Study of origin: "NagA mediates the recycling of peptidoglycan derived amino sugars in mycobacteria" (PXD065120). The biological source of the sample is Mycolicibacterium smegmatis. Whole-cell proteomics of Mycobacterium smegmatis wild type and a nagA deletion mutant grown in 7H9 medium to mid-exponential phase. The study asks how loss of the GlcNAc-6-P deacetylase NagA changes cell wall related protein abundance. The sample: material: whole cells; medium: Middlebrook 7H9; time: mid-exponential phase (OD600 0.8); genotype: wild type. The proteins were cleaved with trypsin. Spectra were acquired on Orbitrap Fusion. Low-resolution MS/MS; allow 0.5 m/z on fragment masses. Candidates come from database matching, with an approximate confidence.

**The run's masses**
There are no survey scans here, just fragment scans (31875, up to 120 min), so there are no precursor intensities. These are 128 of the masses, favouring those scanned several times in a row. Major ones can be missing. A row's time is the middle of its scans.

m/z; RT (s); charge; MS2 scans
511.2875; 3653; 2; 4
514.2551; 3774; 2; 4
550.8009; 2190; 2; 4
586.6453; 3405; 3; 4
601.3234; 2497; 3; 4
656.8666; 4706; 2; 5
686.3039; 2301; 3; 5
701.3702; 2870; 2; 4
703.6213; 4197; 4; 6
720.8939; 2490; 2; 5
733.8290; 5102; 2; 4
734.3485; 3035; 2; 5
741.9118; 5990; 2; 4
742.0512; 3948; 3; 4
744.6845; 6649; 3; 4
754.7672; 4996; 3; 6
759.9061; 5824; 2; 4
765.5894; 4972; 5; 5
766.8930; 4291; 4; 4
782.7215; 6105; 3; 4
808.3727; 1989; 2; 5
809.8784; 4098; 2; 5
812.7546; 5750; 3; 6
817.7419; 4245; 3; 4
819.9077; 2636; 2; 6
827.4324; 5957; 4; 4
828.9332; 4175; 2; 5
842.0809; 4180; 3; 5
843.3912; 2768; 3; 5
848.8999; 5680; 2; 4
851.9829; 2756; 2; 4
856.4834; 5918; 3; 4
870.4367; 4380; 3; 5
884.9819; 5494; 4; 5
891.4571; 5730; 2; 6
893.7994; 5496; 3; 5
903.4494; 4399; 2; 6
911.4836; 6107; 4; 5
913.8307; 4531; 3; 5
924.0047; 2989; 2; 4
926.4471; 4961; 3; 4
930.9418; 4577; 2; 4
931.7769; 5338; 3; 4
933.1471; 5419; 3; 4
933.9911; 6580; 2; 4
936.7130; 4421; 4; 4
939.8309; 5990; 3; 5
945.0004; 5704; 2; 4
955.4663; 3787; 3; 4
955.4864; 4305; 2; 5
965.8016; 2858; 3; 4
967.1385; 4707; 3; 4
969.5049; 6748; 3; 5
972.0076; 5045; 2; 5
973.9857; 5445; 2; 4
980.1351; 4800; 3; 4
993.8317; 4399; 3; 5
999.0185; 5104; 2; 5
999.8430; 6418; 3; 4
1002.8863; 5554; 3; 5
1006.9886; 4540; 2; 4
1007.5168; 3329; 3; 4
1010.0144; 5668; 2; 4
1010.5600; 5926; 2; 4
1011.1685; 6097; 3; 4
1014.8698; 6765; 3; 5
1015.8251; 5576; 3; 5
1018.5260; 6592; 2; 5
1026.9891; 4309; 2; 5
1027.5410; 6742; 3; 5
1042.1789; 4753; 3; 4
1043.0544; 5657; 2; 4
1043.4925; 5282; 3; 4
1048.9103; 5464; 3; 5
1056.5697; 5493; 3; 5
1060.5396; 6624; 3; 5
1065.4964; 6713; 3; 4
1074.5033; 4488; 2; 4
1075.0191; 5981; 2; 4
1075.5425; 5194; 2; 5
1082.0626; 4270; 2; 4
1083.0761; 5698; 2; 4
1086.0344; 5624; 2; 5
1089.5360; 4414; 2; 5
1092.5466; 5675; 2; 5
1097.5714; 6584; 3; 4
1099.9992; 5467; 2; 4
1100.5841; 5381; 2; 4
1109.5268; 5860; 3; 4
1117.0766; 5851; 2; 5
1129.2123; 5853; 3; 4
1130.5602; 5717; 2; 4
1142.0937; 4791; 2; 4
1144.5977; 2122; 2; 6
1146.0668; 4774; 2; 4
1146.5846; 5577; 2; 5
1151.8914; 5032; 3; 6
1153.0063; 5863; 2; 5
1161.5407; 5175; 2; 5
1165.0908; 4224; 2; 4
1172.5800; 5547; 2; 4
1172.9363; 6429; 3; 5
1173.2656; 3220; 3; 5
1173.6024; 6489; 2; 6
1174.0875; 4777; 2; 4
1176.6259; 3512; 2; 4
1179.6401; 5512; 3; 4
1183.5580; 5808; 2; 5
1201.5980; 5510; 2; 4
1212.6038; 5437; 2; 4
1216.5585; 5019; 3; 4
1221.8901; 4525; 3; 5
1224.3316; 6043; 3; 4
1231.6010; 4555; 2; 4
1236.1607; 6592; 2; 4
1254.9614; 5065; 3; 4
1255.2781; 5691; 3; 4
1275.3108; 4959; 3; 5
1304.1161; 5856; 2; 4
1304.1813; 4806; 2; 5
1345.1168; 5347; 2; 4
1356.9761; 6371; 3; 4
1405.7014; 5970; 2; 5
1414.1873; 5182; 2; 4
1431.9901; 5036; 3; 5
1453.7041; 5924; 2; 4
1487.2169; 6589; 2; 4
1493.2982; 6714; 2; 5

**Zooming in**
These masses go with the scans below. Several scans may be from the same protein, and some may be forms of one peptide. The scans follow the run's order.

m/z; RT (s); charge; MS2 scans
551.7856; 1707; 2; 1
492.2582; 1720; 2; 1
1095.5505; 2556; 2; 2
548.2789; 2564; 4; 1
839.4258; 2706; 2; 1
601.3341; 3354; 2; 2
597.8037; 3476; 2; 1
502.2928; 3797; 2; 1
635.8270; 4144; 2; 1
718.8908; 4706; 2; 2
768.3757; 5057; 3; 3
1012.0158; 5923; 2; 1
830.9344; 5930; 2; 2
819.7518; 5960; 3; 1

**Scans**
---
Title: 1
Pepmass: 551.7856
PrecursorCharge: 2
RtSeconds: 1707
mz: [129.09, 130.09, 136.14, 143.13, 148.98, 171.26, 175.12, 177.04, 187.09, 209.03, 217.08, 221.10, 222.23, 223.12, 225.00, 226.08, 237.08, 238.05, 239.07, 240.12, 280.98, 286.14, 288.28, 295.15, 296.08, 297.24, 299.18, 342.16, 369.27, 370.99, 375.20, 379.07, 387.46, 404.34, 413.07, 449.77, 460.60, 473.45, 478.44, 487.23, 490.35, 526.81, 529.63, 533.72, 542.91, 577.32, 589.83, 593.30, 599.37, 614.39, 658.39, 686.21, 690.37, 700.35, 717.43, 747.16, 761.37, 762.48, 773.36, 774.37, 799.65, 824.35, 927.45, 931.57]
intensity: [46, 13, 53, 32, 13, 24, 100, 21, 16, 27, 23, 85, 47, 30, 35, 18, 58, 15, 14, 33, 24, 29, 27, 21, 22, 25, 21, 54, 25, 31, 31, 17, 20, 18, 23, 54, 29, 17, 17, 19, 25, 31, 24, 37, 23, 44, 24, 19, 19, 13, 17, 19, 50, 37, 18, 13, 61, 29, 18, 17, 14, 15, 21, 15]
Peptide matches:
* FGHALSDVTR: high
Source protein: Transcriptional regulator, ArsR family (MSMEI_5453, I7FST1)
Explained peaks: 175.12 [y1], 761.37 [y7], 342.16 [b3], 449.77 [y8 2+], 690.37 [y6], 577.32 [y5], 375.20 [y3], 762.48 [y7 iso1], 490.35 [y4], 413.07 [b4], 542.91 [prec-H2O 2+], 177.04 [a2], 478.44 [y9 2+], 187.09 [b2-H2O]

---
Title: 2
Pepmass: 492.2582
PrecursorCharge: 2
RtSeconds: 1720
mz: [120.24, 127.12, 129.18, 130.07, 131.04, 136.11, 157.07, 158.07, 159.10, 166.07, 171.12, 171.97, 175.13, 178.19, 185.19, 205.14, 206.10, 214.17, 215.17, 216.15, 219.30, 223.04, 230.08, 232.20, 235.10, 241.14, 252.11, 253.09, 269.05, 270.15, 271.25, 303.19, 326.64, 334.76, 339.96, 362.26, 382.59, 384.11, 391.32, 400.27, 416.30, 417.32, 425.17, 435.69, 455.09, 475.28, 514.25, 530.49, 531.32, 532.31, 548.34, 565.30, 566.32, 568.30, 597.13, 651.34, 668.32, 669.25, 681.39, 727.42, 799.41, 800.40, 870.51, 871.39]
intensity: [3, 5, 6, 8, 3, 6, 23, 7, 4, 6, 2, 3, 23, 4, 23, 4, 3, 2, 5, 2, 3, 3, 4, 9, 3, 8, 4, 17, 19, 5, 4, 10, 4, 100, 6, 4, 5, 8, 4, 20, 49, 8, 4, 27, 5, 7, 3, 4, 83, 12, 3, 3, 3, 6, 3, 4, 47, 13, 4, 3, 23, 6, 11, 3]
Peptide matches:
* LAMHDLAGR: high
Source protein: DNA polymerase I (polA, I7G3P9)
Explained peaks: 334.76 [y6 2+], 531.32 [y5], 416.30 [y4], 668.32 [y6], 435.69 [y8 2+], 157.07 [a2 or y1-H2O], 799.41 [y7], 185.19 [b2], 175.13 [y1], 400.27 [y7 2+], 669.25 [y6 iso1], 532.31 [y5 iso1], 870.51 [y8], 303.19 [y3], 232.20 [y2], 417.32 [y4 iso1], 568.30 [b5], 800.40 [y7 iso1], 215.17 [y2-NH3], 651.34 [y6-NH3], 681.39 [b6], 871.39 [y8 iso1], 514.25 [y5-NH3], 214.17 [y2-H2O]

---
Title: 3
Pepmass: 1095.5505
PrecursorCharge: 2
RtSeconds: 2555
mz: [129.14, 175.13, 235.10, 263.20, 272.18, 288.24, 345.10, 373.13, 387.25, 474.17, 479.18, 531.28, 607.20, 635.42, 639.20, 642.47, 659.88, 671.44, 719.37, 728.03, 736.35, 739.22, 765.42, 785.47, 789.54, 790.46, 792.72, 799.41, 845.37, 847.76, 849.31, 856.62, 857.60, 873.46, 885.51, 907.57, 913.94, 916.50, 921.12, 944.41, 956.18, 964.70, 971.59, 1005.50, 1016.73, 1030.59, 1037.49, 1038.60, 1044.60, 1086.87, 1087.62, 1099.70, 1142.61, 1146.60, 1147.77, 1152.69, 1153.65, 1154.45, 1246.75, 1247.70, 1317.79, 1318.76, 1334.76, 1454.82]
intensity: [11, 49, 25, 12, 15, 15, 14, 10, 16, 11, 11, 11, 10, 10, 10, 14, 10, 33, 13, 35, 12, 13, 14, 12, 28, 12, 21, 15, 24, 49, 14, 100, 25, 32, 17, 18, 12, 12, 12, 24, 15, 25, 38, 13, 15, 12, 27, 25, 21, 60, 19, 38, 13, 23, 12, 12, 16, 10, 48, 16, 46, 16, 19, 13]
Peptide matches:
* YVTDQEHAFQDGKGNLVIR: high
Source protein: GH16 domain-containing protein (MSMEI_0629, I7F688)
Explained peaks: 856.62 [y8], 1086.87 [prec-H2O 2+], 175.13 [y1], 1246.75 [y11], 1317.79 [y12], 1099.70 [y10], 971.59 [y9], 728.03 [y13 2+], 671.44 [y6], 873.46 [b7], 857.60 [y8 iso1], 964.70 [y17 2+], 235.10 [a2], 944.41 [b8], 845.37 [a7], 792.72 [y14 2+], 1334.76 [b11], 1247.70 [y11 iso1], 387.25 [y3], 1318.76 [y12 iso1], 288.24 [y2], 719.37 [b6-NH3], 1454.82 [y13], 263.20 [b2], 916.50 [a8], 736.35 [b6], 913.94 [y16 2+], 479.18 [b4], 607.20 [b5]

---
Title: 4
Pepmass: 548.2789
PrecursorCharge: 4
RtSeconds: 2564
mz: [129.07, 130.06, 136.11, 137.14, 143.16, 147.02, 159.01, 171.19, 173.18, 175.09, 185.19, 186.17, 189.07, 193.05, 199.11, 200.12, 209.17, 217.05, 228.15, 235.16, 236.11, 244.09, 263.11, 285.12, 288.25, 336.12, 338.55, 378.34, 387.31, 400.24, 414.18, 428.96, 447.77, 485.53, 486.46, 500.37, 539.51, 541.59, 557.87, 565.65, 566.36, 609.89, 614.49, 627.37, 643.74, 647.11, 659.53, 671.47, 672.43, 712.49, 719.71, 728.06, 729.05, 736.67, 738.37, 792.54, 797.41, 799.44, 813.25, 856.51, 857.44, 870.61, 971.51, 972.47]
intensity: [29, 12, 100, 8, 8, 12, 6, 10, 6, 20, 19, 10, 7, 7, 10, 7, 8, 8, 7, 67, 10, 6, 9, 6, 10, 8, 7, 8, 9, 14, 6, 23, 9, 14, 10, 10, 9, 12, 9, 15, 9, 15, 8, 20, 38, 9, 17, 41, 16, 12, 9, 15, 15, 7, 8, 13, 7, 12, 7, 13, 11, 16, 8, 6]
The same neutral mass as scan 3, in a different charge state and at about the same time. Shared peaks include scan 3's b2, y1, y2, y3, y6, y9, y13 2+ and y14 2+.
Peptide matches:
* YVTDQEHAFQDGKGNLVIR: high
Source protein: GH16 domain-containing protein (MSMEI_0629, I7F688)
Explained peaks: 136.11 [Imm-Y], 235.16 [a2], 671.47 [y6], 643.74 [y17 3+], 428.96 [y8 2+], 175.09 [y1], 659.53 [y12 2+], 672.43 [y6 iso1], 728.06 [y13 2+], 400.24 [y7 2+], 856.51 [y8 or y15 2+], 792.54 [y14 2+], 799.44 [y7], 288.25 [y2], 500.37 [y4], 263.11 [b2], 387.31 [y3], 614.49 [y5], 336.12 [a3 or y6 2+], 971.51 [y9], 972.47 [y9 iso1]

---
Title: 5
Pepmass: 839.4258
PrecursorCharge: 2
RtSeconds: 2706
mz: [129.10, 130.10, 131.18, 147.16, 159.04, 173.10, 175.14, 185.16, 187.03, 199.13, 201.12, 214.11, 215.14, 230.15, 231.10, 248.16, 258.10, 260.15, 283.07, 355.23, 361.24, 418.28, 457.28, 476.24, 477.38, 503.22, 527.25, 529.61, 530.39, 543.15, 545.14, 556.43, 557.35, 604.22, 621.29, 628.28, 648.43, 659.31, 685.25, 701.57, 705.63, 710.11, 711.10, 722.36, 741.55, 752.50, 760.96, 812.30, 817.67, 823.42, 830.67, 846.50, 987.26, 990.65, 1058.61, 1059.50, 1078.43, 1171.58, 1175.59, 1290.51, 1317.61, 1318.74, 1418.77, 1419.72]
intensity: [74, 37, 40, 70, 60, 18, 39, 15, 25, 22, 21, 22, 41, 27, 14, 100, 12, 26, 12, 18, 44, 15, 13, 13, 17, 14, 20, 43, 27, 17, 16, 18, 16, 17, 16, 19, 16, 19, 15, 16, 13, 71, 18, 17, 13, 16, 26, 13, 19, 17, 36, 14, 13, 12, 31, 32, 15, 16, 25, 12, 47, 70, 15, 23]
Peptide matches:
* SATPDEFRGQIDITK: high
Source protein: DNA polymerase I (polA, I7G3P9)
Explained peaks: 248.16 [y2], 129.10 [y1-H2O], 710.11 [y12 2+], 147.16 [y1], 159.04 [b2], 1317.61 [b12], 361.24 [y3], 131.18 [a2], 830.67 [prec-H2O 2+], 230.15 [y2-H2O], 260.15 [b3], 659.31 [b12 2+], 1418.77 [y12], 476.24 [y4]

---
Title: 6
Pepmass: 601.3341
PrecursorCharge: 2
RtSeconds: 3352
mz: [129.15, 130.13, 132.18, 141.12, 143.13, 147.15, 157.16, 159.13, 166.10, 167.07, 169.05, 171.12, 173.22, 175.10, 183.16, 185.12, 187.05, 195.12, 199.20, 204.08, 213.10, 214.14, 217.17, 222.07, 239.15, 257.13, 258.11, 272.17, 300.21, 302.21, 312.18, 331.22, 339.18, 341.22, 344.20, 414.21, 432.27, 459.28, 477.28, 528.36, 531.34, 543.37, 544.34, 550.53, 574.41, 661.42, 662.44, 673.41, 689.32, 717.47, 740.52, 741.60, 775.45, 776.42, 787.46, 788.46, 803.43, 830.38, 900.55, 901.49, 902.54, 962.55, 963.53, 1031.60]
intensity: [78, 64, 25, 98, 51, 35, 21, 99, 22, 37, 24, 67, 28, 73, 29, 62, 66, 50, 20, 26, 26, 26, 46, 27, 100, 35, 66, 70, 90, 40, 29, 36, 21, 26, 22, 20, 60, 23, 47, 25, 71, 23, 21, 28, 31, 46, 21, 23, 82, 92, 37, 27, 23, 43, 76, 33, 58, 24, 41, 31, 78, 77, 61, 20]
Peptide matches:
* VAMINVDQAIK: fairly high
Source protein: DNA polymerase I (polA, I7G3P9)
Explained peaks: 129.15 [y1-H2O], 787.46 [y7], 171.12 [b2], 143.13 [a2], 900.55 [y8], 302.21 [b3], 331.22 [y3], 147.15 [y1], 788.46 [y7 iso1], 574.41 [y5], 459.28 [y4], 673.41 [y6], 1031.60 [y9]

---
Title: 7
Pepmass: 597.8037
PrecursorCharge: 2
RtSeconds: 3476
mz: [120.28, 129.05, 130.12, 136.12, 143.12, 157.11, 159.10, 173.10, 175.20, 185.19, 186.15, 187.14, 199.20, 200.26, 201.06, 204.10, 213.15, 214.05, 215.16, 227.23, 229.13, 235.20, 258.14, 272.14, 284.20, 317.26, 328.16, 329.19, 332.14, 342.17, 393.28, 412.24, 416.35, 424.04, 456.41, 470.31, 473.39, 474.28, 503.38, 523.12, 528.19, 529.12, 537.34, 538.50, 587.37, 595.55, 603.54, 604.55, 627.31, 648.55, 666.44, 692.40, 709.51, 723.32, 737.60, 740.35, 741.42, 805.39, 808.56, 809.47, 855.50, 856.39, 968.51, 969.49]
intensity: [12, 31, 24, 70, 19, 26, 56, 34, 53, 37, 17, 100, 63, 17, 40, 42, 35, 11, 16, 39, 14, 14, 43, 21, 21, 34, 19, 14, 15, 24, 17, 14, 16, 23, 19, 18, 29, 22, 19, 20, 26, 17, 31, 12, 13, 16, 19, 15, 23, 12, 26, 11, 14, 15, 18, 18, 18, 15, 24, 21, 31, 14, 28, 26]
Peptide matches:
* DAAEAAYSVIGK: high
Source protein: DNA polymerase I (polA, I7G3P9)
Explained peaks: 187.14 [b2], 136.12 [Imm-Y], 159.10 [a2], 258.14 [b3], 204.10 [y2], 317.26 [y3], 129.05 [y1-H2O], 666.44 [y6], 808.56 [y8], 503.38 [y5], 737.60 [y7], 416.35 [y4], 692.40 [b7]

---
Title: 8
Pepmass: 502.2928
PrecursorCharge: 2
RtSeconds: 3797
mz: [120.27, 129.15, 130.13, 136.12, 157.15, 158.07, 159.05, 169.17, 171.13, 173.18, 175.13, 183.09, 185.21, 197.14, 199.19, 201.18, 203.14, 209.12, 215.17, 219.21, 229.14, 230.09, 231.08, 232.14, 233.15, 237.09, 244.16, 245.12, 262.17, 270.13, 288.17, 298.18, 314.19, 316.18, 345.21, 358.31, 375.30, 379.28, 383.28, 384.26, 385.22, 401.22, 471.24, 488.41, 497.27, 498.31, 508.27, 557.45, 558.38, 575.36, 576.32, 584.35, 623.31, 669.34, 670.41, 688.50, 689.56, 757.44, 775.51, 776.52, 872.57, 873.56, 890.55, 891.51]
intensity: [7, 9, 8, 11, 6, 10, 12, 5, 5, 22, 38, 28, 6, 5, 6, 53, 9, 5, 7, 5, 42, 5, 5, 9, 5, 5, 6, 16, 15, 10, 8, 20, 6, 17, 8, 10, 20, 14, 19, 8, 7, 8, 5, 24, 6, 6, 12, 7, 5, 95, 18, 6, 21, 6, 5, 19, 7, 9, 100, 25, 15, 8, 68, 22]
Peptide matches:
* IDSLSLLSR: high
Source protein: DNA polymerase I (polA, I7G3P9)
Explained peaks: 775.51 [y7], 575.36 [y5], 890.55 [y8], 201.18 [a2], 229.14 [b2], 175.13 [y1], 776.52 [y7 iso1], 488.41 [y4], 891.51 [y8 iso1], 298.18 [b3-H2O], 375.30 [y3], 688.50 [y6], 576.32 [y5 iso1], 316.18 [b3], 245.12 [y2-NH3], 262.17 [y2], 379.28 [y7-H2O 2+], 358.31 [y3-NH3], 158.07 [y1-NH3], 345.21 [y6 2+], 689.56 [y6 iso1], 557.45 [y5-H2O], 157.15 [y1-H2O], 498.31 [b5-H2O], 244.16 [y2-H2O], 471.24 [y4-NH3]

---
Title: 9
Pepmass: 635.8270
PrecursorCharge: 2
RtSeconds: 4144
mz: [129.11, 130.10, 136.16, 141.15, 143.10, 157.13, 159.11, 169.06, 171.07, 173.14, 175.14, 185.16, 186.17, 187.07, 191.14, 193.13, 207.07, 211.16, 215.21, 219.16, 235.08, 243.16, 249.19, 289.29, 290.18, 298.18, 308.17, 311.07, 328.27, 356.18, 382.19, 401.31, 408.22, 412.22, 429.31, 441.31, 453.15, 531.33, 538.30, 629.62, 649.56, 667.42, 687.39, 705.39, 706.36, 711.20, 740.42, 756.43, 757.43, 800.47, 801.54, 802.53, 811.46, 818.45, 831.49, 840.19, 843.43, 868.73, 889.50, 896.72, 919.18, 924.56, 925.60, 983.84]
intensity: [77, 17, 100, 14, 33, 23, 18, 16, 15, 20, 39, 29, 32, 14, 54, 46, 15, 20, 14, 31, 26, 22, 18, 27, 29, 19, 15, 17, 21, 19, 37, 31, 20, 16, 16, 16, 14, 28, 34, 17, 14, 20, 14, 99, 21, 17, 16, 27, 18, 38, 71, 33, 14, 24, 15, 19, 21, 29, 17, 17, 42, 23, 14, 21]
Peptide matches:
* AFYALPAENFK: high
Source protein: DNA polymerase I (polA, I7G3P9)
Explained peaks: 136.16 [Imm-Y], 705.39 [y6], 129.11 [y1-H2O], 191.14 [a2], 382.19 [b3], 219.16 [b2], 818.45 [y7], 706.36 [y6 iso1], 408.22 [y3], 889.50 [y8], 453.15 [b4], 687.39 [y6-H2O]

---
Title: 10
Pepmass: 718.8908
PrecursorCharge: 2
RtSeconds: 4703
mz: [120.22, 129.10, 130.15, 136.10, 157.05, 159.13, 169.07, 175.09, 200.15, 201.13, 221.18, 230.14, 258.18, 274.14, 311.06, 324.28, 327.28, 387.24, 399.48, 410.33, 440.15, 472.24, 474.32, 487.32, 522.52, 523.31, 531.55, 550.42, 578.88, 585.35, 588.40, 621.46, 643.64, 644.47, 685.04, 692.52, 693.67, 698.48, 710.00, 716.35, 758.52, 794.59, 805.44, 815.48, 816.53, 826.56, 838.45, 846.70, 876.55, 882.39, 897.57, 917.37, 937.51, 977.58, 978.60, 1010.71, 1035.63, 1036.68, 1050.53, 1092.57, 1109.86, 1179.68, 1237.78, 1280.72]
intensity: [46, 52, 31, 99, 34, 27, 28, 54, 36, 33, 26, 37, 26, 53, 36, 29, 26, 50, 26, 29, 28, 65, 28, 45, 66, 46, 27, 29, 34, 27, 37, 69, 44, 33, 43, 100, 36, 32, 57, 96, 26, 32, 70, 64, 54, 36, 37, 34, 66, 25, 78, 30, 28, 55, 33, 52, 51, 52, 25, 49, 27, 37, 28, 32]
Peptide matches:
* GVTSDTALAAYLVR: high
Source protein: DNA polymerase I (polA, I7G3P9)
Explained peaks: 692.52 [y6], 136.10 [Imm-Y], 805.44 [y7], 621.46 [y5], 876.55 [y8], 710.00 [prec-H2O 2+], 977.58 [y9], 175.09 [y1], 274.14 [y2], 129.10 [a2], 387.24 [y3], 1092.57 [y10], 230.14 [a3], 1179.68 [y11], 693.67 [y6 iso1], 157.05 [b2], 978.60 [y9 iso1], 1280.72 [y12], 550.42 [y4], 327.28 [b4-H2O], 258.18 [b3], 1050.53 [b11]

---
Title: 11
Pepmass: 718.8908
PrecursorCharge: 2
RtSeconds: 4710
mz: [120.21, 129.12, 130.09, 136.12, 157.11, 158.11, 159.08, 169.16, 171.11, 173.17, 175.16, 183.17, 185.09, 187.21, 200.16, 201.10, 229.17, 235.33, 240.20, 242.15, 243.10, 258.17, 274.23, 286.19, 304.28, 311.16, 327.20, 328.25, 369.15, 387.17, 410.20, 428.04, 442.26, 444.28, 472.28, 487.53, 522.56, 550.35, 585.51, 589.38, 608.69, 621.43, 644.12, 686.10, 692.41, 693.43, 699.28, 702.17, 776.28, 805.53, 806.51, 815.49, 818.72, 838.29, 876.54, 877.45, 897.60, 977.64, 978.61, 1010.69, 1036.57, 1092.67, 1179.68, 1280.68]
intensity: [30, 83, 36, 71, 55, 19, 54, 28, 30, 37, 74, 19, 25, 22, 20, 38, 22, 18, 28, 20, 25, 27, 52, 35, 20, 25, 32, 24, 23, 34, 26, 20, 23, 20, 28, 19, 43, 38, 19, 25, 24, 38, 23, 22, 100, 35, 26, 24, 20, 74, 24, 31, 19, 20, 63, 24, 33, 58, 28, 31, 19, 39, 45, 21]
The same precursor as scan 10 and at about the same time. Recurring here: scan 10's y5, y6, y7, y8, y9, y10, y11 and y12.
Peptide matches:
* GVTSDTALAAYLVR: high
Source protein: DNA polymerase I (polA, I7G3P9)
Explained peaks: 692.41 [y6], 129.12 [a2], 175.16 [y1], 805.53 [y7], 136.12 [Imm-Y], 876.54 [y8], 977.64 [y9], 157.11 [b2], 274.23 [y2], 1179.68 [y11], 1092.67 [y10], 621.43 [y5], 550.35 [y4], 693.43 [y6 iso1], 387.17 [y3], 327.20 [b4-H2O], 978.61 [y9 iso1], 240.20 [b3-H2O], 258.17 [b3], 806.51 [y7 iso1], 877.45 [y8 iso1], 442.26 [b5-H2O], 1280.68 [y12]

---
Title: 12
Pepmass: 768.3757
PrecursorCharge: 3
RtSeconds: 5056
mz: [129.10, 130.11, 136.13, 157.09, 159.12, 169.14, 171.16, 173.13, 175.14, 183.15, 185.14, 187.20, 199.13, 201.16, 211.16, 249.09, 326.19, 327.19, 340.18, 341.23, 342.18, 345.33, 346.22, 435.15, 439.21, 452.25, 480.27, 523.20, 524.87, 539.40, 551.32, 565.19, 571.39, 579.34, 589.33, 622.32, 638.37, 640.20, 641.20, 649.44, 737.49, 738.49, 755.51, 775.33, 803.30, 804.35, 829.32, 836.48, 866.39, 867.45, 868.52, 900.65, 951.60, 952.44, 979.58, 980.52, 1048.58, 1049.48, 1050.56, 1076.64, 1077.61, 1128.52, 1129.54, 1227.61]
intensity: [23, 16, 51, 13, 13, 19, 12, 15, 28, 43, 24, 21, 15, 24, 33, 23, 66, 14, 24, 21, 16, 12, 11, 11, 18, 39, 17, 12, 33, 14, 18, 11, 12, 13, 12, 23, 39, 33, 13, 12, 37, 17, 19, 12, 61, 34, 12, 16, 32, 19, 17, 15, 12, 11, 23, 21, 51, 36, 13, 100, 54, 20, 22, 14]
Peptide matches:
* EHMGNAYPLDVPLEVSVGYGR: high
Source protein: DNA polymerase I (polA, I7G3P9)
Explained peaks: 1076.64 [y10], 803.30 [b7], 1077.61 [y10 iso1], 136.13 [Imm-Y], 638.37 [y6], 452.25 [y4], 737.49 [y7], 804.35 [b7 iso1], 640.20 [b6], 866.39 [y8], 175.14 [y1], 622.32 [b6-H2O], 249.09 [b2-H2O], 979.58 [y9], 1128.52 [b10], 867.45 [y8 iso1], 551.32 [y5], 738.49 [y7 iso1], 1227.61 [b11], 157.09 [y1-H2O], 641.20 [b6 iso1]

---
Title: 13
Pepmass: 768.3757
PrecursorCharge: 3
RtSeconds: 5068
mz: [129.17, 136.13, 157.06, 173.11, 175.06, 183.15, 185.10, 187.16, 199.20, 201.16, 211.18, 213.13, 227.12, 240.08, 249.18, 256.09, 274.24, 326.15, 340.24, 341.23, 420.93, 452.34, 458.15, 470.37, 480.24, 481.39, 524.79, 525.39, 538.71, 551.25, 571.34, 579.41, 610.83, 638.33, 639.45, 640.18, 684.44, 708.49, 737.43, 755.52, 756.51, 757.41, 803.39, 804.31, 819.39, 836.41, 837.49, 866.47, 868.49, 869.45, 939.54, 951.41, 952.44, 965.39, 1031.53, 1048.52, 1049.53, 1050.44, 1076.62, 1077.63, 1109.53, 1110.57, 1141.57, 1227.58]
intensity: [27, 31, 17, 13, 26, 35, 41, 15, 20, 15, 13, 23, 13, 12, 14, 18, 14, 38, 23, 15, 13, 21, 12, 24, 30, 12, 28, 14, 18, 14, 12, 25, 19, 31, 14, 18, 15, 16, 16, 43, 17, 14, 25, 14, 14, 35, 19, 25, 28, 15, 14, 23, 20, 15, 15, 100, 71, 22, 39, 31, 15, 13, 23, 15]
Same precursor as scan 12 and at about the same time. Recurring here: scan 12's b7, b11, y1, y4, y6, y7, y8 and y10.
Peptide matches:
* EHMGNAYPLDVPLEVSVGYGR: high
Source protein: DNA polymerase I (polA, I7G3P9)
Explained peaks: 1076.62 [y10], 1077.63 [y10 iso1], 638.33 [y6], 136.13 [Imm-Y], 175.06 [y1], 803.39 [b7], 866.47 [y8], 452.34 [y4], 538.71 [y10 2+], 640.18 [b6], 737.43 [y7], 1227.58 [b11], 639.45 [y6 iso1], 551.25 [y5 or b5-H2O], 249.18 [b2-H2O], 804.31 [b7 iso1]

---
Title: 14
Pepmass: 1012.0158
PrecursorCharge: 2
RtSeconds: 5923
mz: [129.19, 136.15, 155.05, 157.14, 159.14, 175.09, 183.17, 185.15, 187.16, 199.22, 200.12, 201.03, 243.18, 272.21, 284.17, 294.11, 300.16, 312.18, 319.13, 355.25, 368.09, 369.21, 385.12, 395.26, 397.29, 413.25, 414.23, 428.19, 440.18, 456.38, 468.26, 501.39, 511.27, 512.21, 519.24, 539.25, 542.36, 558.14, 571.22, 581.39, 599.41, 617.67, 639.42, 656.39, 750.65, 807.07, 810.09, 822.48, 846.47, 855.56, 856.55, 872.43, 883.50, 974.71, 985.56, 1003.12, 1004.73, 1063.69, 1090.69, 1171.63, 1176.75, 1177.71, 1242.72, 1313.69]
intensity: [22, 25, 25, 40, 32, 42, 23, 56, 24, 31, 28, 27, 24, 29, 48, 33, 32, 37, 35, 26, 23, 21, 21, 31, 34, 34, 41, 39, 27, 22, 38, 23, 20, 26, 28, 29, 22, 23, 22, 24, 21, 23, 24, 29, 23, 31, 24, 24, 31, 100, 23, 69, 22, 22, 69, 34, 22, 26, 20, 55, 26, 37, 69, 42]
Peptide matches:
* ALEPGELAAWLSEHSLGSR: high
Source protein: DNA polymerase I (polA, I7G3P9)
Explained peaks: 855.56 [y16 2+], 872.43 [y8], 985.56 [y9], 1242.72 [y11], 185.15 [b2], 1171.63 [y10], 175.09 [y1], 1313.69 [y12], 157.14 [a2 or y1-H2O], 468.26 [b5], 319.13 [y3], 1003.12 [prec-H2O 2+], 159.14 [Imm-W], 807.07 [y15 2+], 656.39 [y6], 519.24 [y5], 440.18 [a5], 639.42 [y6-NH3], 501.39 [y5-H2O]

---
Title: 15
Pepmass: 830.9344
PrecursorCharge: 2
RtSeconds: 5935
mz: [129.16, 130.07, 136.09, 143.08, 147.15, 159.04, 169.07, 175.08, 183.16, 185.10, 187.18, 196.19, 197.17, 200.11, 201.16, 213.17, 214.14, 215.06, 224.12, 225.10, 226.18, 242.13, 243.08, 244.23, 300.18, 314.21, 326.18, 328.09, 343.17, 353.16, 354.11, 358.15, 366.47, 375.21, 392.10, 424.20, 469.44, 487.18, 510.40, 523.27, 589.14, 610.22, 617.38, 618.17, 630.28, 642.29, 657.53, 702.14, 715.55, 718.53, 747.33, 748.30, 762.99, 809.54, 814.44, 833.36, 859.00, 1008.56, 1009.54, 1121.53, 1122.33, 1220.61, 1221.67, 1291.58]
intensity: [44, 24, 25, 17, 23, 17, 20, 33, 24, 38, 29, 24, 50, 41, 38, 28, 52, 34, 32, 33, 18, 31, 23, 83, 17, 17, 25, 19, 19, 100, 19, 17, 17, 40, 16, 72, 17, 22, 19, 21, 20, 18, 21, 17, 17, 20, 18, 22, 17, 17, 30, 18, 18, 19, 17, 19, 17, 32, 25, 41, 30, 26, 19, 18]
Peptide matches:
* QLQAVLFDELEMPK: high
Source protein: DNA polymerase I (polA, I7G3P9)
Explained peaks: 353.16 [b3-NH3], 244.23 [y2], 424.20 [b4-NH3], 214.14 [a2], 129.16 [y1-H2O], 1121.53 [y9], 375.21 [y3], 225.10 [b2-NH3], 224.12 [b2-H2O], 1008.56 [y8], 242.13 [b2], 1122.33 [y9 iso1], 1220.61 [y10], 1009.54 [y8 iso1], 147.15 [y1], 487.18 [y4-NH3], 523.27 [b5-NH3], 617.38 [y5], 1221.67 [y10 iso1], 354.11 [b3-NH3 iso1], 1291.58 [y11], 358.15 [y3-NH3]

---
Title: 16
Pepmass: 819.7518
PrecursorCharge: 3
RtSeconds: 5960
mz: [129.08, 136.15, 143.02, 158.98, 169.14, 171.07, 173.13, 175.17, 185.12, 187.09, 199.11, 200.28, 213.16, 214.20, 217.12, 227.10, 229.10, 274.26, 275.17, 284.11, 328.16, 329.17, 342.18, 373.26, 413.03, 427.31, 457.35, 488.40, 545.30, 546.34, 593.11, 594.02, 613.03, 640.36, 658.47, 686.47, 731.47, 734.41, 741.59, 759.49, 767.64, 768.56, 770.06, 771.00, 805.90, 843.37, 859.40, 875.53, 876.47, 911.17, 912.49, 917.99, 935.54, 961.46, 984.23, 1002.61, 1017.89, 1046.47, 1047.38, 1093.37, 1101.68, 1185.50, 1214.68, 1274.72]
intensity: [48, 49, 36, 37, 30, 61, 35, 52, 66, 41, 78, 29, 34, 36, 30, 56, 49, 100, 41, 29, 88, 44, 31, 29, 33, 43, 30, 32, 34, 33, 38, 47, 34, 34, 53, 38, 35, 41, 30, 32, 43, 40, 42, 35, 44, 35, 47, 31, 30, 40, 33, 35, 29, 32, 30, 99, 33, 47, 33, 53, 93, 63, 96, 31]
Peptide matches:
* DRLFETLVAVEPEVEHGFDVR: fairly high
Source protein: DNA polymerase I (polA, I7G3P9)
Explained peaks: 274.26 [y2], 175.17 [y1], 859.40 [y7], 593.11 [y10 2+ or y5], 961.46 [b17 2+], 875.53 [b7], 741.59 [b13-H2O 2+]

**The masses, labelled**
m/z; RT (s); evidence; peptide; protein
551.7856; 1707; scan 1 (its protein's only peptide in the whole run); FGHALSDVTR; Transcriptional regulator, ArsR family (I7FST1) (rests on one peptide)
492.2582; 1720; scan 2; LAMHDLAGR; polA
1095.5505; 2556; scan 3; YVTDQEHAFQDGKGNLVIR; GH16 domain-containing protein (I7F688)
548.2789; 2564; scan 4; YVTDQEHAFQDGKGNLVIR; GH16 domain-containing protein (I7F688)
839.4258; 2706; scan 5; SATPDEFRGQIDITK; polA
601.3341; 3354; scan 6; VAMINVDQAIK; polA
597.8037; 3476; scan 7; DAAEAAYSVIGK; polA
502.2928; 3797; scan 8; IDSLSLLSR; polA
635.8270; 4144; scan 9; AFYALPAENFK; polA
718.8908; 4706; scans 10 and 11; GVTSDTALAAYLVR; polA
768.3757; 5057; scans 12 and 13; EHMGNAYPLDVPLEVSVGYGR; polA
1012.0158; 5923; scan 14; ALEPGELAAWLSEHSLGSR; polA
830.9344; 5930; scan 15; QLQAVLFDELEMPK; polA
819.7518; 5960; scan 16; DRLFETLVAVEPEVEHGFDVR; polA

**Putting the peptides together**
- Scans 2, 5, 6, 7, 8, 9, 10, 11, 12, 13, 14, 15 and 16: 11 peptides of DNA polymerase I (polA, I7G3P9). These scans cover residues 34-44, 97-111, 301-321, 324-342, 404-412, 418-431, 499-507, 544-555, 564-577, 837-847 and 881-901 of its 908 residues.